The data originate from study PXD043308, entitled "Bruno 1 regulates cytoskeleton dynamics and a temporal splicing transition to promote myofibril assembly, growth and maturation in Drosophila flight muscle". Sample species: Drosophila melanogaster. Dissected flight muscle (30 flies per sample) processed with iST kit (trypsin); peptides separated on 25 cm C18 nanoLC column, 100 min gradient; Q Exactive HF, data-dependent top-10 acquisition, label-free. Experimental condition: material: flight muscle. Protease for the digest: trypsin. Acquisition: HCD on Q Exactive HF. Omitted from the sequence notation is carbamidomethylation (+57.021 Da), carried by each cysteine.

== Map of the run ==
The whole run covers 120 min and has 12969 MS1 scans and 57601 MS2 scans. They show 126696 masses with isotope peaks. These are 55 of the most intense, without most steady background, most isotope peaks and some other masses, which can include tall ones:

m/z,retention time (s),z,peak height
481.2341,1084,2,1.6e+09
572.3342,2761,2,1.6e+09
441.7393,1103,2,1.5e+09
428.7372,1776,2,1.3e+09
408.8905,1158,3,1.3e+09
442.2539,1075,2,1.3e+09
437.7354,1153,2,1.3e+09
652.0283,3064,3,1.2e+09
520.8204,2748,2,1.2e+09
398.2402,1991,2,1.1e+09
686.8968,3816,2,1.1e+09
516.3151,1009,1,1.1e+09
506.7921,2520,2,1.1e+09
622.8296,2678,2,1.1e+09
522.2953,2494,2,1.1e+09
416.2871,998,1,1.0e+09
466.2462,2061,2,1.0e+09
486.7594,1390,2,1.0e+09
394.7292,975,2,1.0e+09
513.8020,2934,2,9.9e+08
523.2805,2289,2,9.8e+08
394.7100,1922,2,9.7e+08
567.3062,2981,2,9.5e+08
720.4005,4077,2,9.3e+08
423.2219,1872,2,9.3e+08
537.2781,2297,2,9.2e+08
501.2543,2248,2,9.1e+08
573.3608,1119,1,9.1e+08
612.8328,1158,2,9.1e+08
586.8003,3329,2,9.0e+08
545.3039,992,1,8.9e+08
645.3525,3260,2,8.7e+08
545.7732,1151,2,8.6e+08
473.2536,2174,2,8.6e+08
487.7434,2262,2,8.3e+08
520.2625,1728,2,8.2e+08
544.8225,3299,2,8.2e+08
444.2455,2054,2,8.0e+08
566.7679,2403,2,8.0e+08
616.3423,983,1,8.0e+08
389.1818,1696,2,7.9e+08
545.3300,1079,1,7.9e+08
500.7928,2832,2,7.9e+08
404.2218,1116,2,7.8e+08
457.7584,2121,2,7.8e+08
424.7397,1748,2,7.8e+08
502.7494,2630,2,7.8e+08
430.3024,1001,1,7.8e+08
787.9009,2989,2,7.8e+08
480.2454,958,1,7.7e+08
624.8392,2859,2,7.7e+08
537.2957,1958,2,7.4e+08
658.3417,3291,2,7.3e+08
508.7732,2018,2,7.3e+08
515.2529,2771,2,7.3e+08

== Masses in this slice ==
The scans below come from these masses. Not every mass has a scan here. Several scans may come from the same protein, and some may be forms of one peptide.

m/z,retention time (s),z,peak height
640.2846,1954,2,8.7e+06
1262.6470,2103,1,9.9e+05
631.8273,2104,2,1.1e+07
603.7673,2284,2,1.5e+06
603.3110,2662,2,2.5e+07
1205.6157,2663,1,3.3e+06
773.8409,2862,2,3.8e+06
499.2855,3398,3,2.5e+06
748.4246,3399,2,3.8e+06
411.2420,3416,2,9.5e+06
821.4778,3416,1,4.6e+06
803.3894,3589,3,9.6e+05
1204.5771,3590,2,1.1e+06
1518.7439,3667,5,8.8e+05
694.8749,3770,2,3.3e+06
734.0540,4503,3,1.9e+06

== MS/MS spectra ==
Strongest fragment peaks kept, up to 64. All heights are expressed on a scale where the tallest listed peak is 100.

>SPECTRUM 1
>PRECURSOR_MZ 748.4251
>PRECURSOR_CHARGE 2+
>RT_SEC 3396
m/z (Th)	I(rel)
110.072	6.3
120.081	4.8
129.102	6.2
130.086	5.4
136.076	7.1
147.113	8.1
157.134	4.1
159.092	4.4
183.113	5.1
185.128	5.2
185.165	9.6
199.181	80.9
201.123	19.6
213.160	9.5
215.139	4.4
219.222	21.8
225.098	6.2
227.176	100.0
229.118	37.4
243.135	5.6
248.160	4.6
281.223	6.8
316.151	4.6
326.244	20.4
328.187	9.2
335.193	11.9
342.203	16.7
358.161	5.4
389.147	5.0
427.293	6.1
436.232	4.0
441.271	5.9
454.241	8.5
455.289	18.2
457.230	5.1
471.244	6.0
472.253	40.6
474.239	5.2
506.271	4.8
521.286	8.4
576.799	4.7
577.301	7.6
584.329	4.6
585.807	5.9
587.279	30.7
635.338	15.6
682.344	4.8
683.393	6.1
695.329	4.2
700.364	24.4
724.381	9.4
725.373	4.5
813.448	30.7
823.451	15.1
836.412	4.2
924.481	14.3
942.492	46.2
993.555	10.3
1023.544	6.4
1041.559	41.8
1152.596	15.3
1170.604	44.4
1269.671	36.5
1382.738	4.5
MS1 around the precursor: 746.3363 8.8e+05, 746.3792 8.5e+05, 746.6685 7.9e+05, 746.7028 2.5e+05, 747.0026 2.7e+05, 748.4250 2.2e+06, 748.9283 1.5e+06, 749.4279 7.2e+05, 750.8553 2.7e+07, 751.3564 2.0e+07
Peak labels: 110.07 [imm(H)] | 129.10 [y1-H2O] | 130.09 [y1-NH3] | 147.11 [y1] | 185.17 [int(LV-CO)] | 199.18 [a2] | 201.12 [int(VE-CO)] | 213.16 [int(LV)] | 215.14 [int(EL-CO)] | 225.10 [int(HS)] | 227.18 [b2] | 229.12 [int(VE)] | 243.14 [int(EL)] | 248.16 [y2] | 326.24 [b3] | 328.19 [int(VEV)] | 335.19 [y3] | 342.20 [int(LVE)] | 358.16 [int(EVE)] | 427.29 [a4] | 441.27 [int(LVEV)] | 454.24 [y4-H2O] | 455.29 [b4] | 457.23 [int(VEVE)] | 471.24 [int(EVEL)] | 472.25 [y4] | 521.29 [y9²⁺] | 576.80 [y10-H2O²⁺] | 585.81 [y10²⁺] | 587.28 [y5] | 635.34 [y11²⁺] | 683.39 [b6] | 700.36 [y6] | 813.45 [y7] | 924.48 [y8-H2O] | 942.49 [y8] | 1023.54 [y9-H2O] | 1041.56 [y9] | 1152.60 [y10-H2O] | 1170.60 [y10] | 1269.67 [y11]
Potential peptides:
#1 LLVEVELIDHSTK - 0.99
Source protein: IP12379p (Q29QT8)

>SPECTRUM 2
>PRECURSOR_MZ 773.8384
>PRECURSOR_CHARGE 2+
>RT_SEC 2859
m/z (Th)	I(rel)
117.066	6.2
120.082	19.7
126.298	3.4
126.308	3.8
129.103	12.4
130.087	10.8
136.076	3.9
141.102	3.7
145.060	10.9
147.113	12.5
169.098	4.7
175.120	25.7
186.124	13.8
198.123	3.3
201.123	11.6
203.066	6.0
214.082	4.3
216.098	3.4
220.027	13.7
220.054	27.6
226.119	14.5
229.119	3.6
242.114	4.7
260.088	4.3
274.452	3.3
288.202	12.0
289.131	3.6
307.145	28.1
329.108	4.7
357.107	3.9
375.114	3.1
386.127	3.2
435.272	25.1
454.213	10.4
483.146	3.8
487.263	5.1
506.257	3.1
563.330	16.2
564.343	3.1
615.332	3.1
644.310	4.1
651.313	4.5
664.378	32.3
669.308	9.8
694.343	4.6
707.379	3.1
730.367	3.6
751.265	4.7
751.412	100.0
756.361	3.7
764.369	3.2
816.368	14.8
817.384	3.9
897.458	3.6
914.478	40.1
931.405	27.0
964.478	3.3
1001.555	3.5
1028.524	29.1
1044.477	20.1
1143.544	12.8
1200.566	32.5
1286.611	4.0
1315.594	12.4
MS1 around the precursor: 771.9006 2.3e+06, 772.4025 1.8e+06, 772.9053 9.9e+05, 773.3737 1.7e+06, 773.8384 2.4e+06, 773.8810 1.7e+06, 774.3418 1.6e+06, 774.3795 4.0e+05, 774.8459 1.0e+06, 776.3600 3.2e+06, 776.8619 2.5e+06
Peak labels: 117.07 [a2] | 120.08 [imm(F)] | 136.08 [imm(Y)] | 145.06 [b2] | 175.12 [y1] | 203.07 [int(SD)] | 214.08 [b3-H2O] | 260.09 [int(SDG)] | 288.20 [y2] | 329.11 [b4-H2O] | 375.11 [int(SDGD)] | 386.13 [b5-H2O] | 435.27 [y3] | 563.33 [y4] | 664.38 [y5] | 751.41 [y6] | 914.48 [y7] | 1028.52 [y8] | 1143.54 [y9] | 1200.57 [y10] | 1315.59 [y11]
Potential peptides:
#1 GSSDGDNYSTQFLR - 0.90
Source protein: IP12379p (Q29QT8)

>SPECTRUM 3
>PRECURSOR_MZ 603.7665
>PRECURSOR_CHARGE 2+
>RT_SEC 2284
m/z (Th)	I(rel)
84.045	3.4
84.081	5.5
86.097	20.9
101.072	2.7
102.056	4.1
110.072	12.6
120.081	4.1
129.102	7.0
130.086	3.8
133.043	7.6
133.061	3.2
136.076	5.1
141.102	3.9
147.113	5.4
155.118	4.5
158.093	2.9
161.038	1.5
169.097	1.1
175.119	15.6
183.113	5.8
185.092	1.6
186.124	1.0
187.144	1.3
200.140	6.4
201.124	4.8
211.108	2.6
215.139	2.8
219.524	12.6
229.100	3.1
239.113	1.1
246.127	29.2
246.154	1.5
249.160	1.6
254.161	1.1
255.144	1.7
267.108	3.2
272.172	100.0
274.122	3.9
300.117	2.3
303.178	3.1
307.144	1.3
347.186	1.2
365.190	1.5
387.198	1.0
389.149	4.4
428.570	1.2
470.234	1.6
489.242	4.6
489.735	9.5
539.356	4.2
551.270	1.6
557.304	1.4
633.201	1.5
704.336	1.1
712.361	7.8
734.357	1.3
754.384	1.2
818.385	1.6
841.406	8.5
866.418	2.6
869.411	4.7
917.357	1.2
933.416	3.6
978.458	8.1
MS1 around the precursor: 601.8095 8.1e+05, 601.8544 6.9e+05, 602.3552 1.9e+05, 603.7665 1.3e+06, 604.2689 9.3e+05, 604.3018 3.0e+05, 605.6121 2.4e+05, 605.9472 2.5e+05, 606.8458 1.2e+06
Peak labels: 86.10 [imm(L/I)] | 133.04 [a1] | 158.09 [y1-NH3] | 175.12 [y1] | 246.13 [a2] | 254.16 [y2-H2O] | 255.14 [y2-NH3] | 272.17 [y2] | 274.12 [b2] | 387.20 [y3] | 389.15 [b3] | 557.30 [y5] | 633.20 [b5-NH3] | 704.34 [y6] | 754.38 [y7-CH4SO] | 818.39 [y7] | 869.41 [y8-CH4SO] | 917.36 [b8-H2O] | 933.42 [y8]
Potential peptides:
#1 CLDNM[+15.9949]GIDPR - 0.99
Source protein: Amino acid transporter (Eaat1, A0A6H2EJK0)

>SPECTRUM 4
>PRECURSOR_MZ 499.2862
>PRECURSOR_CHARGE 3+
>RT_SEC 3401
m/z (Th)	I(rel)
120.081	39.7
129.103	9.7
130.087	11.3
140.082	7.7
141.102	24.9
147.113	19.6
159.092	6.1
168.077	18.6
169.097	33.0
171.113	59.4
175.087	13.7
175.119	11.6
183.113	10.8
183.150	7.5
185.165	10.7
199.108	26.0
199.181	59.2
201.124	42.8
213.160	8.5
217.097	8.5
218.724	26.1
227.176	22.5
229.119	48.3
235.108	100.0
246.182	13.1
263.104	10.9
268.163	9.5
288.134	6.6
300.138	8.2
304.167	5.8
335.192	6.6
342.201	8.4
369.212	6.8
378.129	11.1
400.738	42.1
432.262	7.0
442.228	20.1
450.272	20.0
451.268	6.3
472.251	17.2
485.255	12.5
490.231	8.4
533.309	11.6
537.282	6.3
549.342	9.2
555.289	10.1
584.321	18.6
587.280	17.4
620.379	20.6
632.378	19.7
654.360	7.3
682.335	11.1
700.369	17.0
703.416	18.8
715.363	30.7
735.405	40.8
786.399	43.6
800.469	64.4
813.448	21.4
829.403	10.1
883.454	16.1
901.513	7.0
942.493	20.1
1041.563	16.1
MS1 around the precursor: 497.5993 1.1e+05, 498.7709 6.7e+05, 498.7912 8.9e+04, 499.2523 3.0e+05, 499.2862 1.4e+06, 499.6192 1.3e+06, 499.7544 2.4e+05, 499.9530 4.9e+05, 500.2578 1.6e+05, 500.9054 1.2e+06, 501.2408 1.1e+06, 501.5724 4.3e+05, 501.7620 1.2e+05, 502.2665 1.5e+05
Same neutral mass as scan 1, at another charge and at about the same time. Recurring here: scan 1's y1, y3, y4, y5, y6, y7, y8 and y9.
Peak labels: 129.10 [y1-H2O] | 130.09 [y1-NH3] | 147.11 [y1] | 159.09 [y3-H2O²⁺] | 199.18 [a2] | 227.18 [b2] | 335.19 [y3] | 472.25 [y4] | 587.28 [y5] | 700.37 [y6] | 813.45 [y7] | 942.49 [y8] | 1041.56 [y9]
Potential peptides:
#1 LLVEVELIDHSTK - 0.99
Source protein: IP12379p (Q29QT8)
Likely also present: DFDAVGFVK/2 at m/z 499.25, with 246.18 [y2] | 263.10 [b2] | 378.13 [b3] | 450.27 [y4] | 549.34 [y5] | 620.38 [y6] | 735.41 [y7]

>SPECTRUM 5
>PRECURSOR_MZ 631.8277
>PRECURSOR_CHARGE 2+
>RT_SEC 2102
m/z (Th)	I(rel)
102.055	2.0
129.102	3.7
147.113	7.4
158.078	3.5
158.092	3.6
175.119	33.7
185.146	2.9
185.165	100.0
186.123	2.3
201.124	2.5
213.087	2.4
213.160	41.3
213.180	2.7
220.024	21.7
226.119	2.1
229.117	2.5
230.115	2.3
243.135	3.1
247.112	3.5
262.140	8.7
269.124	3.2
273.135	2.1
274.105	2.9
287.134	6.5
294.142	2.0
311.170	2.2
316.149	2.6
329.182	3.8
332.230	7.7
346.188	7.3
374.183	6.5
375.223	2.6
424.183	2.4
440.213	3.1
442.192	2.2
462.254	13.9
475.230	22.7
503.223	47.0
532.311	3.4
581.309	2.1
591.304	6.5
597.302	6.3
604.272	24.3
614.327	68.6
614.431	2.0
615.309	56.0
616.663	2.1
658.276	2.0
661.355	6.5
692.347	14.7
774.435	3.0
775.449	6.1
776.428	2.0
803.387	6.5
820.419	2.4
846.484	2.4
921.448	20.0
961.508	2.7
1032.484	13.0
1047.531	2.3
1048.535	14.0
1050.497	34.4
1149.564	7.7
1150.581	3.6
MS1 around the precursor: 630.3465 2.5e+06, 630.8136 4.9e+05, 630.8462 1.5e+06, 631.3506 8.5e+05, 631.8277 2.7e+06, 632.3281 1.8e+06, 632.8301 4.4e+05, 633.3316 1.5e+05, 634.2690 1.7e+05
Peak labels: 102.06 [imm(E)] | 129.10 [y1-H2O] | 147.11 [y1] | 185.17 [a2] | 213.16 [b2] | 262.14 [y2] | 316.15 [int(SID)] | 375.22 [y3] | 462.25 [y4] | 591.30 [y5] | 692.35 [y6] | 803.39 [y7-NH3] | 921.45 [y8] | 1032.48 [y9-H2O] | 1050.50 [y9] | 1149.56 [y10]
Potential peptides:
#1 IVETQTESIDK - 0.99
Source protein: Amino acid transporter (Eaat1, A0A6H2EJK0)

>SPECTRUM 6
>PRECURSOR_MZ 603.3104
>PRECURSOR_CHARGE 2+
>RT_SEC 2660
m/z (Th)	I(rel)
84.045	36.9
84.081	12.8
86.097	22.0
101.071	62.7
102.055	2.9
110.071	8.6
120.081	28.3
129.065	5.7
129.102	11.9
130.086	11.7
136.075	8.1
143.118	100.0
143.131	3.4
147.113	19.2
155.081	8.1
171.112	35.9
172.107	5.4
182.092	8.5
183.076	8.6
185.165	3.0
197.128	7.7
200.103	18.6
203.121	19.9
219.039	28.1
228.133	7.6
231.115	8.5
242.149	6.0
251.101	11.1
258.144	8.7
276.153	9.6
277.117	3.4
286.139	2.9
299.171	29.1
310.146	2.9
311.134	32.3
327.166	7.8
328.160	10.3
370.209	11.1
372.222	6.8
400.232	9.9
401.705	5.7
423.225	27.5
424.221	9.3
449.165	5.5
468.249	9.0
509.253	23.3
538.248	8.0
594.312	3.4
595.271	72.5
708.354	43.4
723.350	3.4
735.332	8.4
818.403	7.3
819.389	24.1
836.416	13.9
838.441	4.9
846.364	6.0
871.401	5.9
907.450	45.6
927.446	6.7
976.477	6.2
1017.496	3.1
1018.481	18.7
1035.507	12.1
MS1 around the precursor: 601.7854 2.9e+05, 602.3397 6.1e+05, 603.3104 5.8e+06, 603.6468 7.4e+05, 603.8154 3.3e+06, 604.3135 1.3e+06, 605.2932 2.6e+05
Peak labels: 84.05 [imm(E-H2O)] | 84.08 [imm(K-NH3)] | 86.10 [imm(L/I)] | 101.07 [imm(Q)] | 102.06 [imm(E)] | 120.08 [imm(F)] | 129.10 [y1-H2O] | 130.09 [y1-NH3] | 143.12 [a2] | 147.11 [y1] | 171.11 [b2] | 172.11 [int(QA-CO)] | 200.10 [int(QA)] | 228.13 [int(VQ)] | 242.15 [int(QI)] | 258.14 [y2-H2O] | 276.15 [y2] | 277.12 [int(FE)] | 286.14 [int(IGD)] | 299.17 [b3] | 328.16 [int(QAQ)] | 370.21 [b4] | 423.23 [y3] | 449.17 [int(GDFE)] | 509.25 [y9-H2O²⁺] | 538.25 [y4] | 595.27 [y5] | 708.35 [y6] | 818.40 [y7-H2O] | 819.39 [y7-NH3] | 836.42 [y7] | 907.45 [y8] | 1017.50 [y9-H2O] | 1018.48 [y9-NH3] | 1035.51 [y9]
Potential peptides:
#1 AVQAQIGDFEK - 0.99
Source protein: IP12379p (Q29QT8)

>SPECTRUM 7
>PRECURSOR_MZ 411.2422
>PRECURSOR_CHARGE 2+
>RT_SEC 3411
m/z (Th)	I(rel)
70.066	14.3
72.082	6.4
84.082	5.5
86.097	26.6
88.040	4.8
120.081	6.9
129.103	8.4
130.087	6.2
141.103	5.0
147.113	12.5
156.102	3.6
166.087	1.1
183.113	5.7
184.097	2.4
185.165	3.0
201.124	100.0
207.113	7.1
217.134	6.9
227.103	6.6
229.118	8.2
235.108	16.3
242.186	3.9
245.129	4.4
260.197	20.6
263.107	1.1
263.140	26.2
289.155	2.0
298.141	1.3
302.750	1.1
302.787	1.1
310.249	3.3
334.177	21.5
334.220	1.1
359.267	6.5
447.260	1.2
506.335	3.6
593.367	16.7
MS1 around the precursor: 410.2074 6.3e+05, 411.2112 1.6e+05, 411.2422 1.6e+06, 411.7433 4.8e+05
Peak labels: 72.08 [imm(V)] | 84.08 [imm(K-NH3)] | 86.10 [imm(L/I)] | 88.04 [a1] | 120.08 [imm(F)] | 129.10 [y1-H2O] | 130.09 [y1-NH3] | 147.11 [y1] | 201.12 [a2] | 207.11 [int(SF-CO)] | 229.12 [b2] | 235.11 [int(SF)] | 242.19 [y2-H2O] | 260.20 [y2] | 298.14 [b3-H2O] | 334.18 [int(SFV)] | 359.27 [y3] | 447.26 [int(LSFV)] | 506.34 [y4] | 593.37 [y5]
Potential peptides:
#1 DLSFVLK - 0.98
Source protein: IP12379p (Q29QT8)

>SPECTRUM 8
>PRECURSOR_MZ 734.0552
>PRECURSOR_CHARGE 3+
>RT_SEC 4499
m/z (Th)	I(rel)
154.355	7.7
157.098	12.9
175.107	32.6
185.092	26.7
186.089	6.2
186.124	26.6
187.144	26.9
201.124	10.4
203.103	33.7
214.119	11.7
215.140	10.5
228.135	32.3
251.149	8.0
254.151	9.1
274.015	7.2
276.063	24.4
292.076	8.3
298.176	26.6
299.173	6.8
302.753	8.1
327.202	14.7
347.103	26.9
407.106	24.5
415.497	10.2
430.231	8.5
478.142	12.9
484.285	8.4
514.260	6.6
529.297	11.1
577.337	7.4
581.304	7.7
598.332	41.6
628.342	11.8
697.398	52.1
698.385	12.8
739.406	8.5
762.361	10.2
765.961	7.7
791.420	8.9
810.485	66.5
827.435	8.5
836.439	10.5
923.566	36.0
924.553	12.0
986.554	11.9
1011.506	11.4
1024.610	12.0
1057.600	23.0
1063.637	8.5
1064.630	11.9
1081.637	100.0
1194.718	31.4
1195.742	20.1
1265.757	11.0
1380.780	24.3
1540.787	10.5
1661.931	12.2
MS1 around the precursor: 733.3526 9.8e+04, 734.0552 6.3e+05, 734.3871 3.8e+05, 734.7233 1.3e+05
Peak labels: 175.11 [a2] | 185.09 [b2-H2O] | 186.12 [int(NV-CO)] | 187.14 [int(TI-CO)] | 201.12 [int(LS)] | 203.10 [b2] | 214.12 [int(NV)] | 215.14 [int(TI)] | 228.14 [int(IN)] | 251.15 [int(HL)] | 276.06 [int(CD)] | 292.08 [int(MC)] | 298.18 [b3-H2O] | 327.20 [int(INV)] | 347.10 [int(CDA)] | 407.11 [int(MCD)] | 430.23 [b4] | 478.14 [int(MCDA)] | 484.29 [y4] | 529.30 [b5] | 581.30 [y5-NH3] | 598.33 [y5] | 697.40 [y6] | 810.49 [y7] | 827.44 [y15-H2O²⁺] | 836.44 [y15²⁺] | 923.57 [y8] | 1024.61 [y9] | 1063.64 [y10-H2O] | 1081.64 [y10] | 1194.72 [y11] | 1265.76 [y12] | 1380.78 [y13]
Potential peptides:
#1 TTINVMCDALGTILVNHLSK - 0.99
Source protein: Amino acid transporter (Eaat1, A0A6H2EJK0)

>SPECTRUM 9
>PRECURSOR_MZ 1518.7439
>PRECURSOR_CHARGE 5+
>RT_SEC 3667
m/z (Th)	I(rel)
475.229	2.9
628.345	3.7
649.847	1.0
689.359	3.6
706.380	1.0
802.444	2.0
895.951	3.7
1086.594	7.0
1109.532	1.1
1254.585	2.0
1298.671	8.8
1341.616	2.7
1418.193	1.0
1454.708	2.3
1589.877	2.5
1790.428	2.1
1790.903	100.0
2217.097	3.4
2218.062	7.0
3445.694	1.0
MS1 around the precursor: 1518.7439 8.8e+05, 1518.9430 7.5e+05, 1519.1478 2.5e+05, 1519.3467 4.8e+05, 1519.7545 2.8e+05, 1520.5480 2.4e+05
Peak labels: nothing assigned
Potential peptides: no reliable match

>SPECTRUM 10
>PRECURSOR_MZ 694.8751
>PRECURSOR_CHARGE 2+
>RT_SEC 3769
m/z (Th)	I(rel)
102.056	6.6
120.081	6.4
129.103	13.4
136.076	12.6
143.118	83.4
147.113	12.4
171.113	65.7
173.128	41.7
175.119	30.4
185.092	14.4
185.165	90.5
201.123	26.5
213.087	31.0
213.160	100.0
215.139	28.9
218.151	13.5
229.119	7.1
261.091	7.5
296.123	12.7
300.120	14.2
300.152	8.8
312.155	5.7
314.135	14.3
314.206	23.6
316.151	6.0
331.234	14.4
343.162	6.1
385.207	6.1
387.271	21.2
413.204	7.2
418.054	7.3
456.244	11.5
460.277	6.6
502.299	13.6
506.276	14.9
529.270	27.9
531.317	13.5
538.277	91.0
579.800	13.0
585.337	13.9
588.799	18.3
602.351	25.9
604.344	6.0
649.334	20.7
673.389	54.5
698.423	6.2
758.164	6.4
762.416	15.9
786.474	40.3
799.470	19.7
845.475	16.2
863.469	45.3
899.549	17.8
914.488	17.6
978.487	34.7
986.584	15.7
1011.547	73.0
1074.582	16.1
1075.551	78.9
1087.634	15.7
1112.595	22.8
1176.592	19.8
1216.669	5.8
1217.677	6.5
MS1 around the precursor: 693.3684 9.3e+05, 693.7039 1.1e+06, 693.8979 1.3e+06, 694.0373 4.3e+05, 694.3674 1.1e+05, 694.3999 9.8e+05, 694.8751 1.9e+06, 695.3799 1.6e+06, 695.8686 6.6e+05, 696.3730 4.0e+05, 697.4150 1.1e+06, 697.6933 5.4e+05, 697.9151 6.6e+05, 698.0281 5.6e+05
Peak labels: 175.12 [y1] | 185.09 [int(PD-CO)] | 185.17 [a2] | 201.12 [int(DL-CO)] | 213.09 [int(PD)] | 213.16 [b2] | 215.14 [int(LT)] | 229.12 [int(DL)] | 296.12 [int(TPD-H2O)] | 314.14 [int(TPD)] | 314.21 [b3] | 387.27 [y3] | 502.30 [y4] | 506.28 [y9-CH4SO²⁺] | 529.27 [y9-H2O²⁺] | 538.28 [y9²⁺] | 579.80 [y10-H2O²⁺] | 585.34 [y5-CH4SO] | 588.80 [y10²⁺] | 649.33 [y5] | 698.42 [y6-CH4SO] | 762.42 [y6] | 799.47 [y7-CH4SO] | 863.47 [y7] | 978.49 [y8] | 1011.55 [y9-CH4SO] | 1075.55 [y9] | 1112.60 [y10-CH4SO] | 1176.59 [y10]
Potential peptides:
#1 VLTPDTLM[+15.9949]DLVR - 0.99
Source protein: Amino acid transporter (Eaat1, A0A6H2EJK0)
Likely also present: AVETSLLAAAELAK/2 at m/z 693.90, with 147.11 [y1] | 171.11 [b2] | 218.15 [y2] | 331.23 [y3] | 460.28 [y4] | 531.32 [y5] | 602.35 [y6] | 673.39 [y7] | 786.47 [y8] | 986.58 [y10] | 1087.63 [y11]

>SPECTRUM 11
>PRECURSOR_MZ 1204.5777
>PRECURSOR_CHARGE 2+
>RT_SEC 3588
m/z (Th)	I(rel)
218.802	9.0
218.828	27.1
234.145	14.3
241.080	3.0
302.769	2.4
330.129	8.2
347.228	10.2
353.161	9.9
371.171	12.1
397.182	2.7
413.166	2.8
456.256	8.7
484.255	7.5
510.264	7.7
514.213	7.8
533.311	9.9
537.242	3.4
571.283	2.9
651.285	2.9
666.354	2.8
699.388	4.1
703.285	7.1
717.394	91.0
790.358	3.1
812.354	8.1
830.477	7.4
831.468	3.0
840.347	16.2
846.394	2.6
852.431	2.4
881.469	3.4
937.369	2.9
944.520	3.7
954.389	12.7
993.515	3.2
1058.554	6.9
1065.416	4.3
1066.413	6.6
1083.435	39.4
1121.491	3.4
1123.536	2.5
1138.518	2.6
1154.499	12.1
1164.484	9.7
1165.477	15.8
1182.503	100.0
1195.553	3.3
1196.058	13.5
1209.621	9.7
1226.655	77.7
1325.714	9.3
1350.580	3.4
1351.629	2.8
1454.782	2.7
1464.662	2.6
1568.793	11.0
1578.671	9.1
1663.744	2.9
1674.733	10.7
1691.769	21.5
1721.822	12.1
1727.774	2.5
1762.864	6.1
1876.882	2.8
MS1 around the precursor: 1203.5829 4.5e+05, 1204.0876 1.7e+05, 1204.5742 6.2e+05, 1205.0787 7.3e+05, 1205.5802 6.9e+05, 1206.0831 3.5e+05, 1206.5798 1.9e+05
Peak labels: 234.15 [y2] | 241.08 [b2-H2O] | 330.13 [b3] | 347.23 [y3] | 353.16 [int(PSW-H2O)] | 371.17 [int(PSW)] | 397.18 [int(PANN)] | 413.17 [b4-H2O] | 484.26 [int(LPSW)] | 510.26 [int(PANNL)] | 514.21 [b5-H2O] | 533.31 [y4] | 699.39 [y6-H2O] | 703.29 [b7] | 717.39 [y6] | 812.35 [a8] | 830.48 [y7] | 840.35 [b8] | 846.39 [b16²⁺] | 937.37 [b9-NH3] | 944.52 [y8] | 954.39 [b9] | 1058.55 [y9] | 1065.42 [b10-H2O] | 1066.41 [b10-NH3] | 1083.44 [b10] | 1164.48 [b11-H2O] | 1165.48 [b11-NH3] | 1182.50 [b11] | 1195.55 [prec-H2O²⁺] | 1196.06 [prec-NH3²⁺] | 1209.62 [y11-NH3] | 1226.66 [y11] | 1325.71 [y12] | 1350.58 [b13] | 1454.78 [y13] | 1464.66 [b14] | 1568.79 [y14] | 1578.67 [b15] | 1674.73 [b16-NH3] | 1691.77 [b16] | 1762.86 [y16]
Potential peptides:
#1 [+42.0106]-SEATTNGHNEVPANNLPSWLSK - 0.99
Source protein: IP12379p (Q29QT8)

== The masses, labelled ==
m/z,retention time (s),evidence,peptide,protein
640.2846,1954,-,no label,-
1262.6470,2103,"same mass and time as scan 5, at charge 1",IVETQTESIDK,Eaat1
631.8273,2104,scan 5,IVETQTESIDK,Eaat1
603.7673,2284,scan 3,CLDNM[+15.9949]GIDPR,Eaat1
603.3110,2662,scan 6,AVQAQIGDFEK,IP12379p (Q29QT8)
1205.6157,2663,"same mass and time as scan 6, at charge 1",AVQAQIGDFEK,IP12379p (Q29QT8)
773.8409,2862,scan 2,GSSDGDNYSTQFLR,IP12379p (Q29QT8)
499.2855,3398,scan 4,LLVEVELIDHSTK,IP12379p (Q29QT8)
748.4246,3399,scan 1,LLVEVELIDHSTK,IP12379p (Q29QT8)
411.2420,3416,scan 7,DLSFVLK,IP12379p (Q29QT8)
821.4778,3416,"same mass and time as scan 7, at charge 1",DLSFVLK,IP12379p (Q29QT8)
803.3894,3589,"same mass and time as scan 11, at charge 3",[+42.0106]-SEATTNGHNEVPANNLPSWLSK,IP12379p (Q29QT8)
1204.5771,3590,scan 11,[+42.0106]-SEATTNGHNEVPANNLPSWLSK,IP12379p (Q29QT8)
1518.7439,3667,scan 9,no label,-
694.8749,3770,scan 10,VLTPDTLM[+15.9949]DLVR,Eaat1
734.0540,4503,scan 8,TTINVMCDALGTILVNHLSK,Eaat1

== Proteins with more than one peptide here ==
- Scans 1, 2, 4, 6, 7 and 11: 5 peptides of IP12379p (Q29QT8). These scans cover residues 4-25, 31-41 and 50-83 of its 419 residues.
- Scans 3, 5, 8 and 10: 4 peptides of Amino acid transporter (Eaat1, A0A6H2EJK0). These scans cover residues 125-135, 139-150, 328-337 and 432-451 of its 523 residues.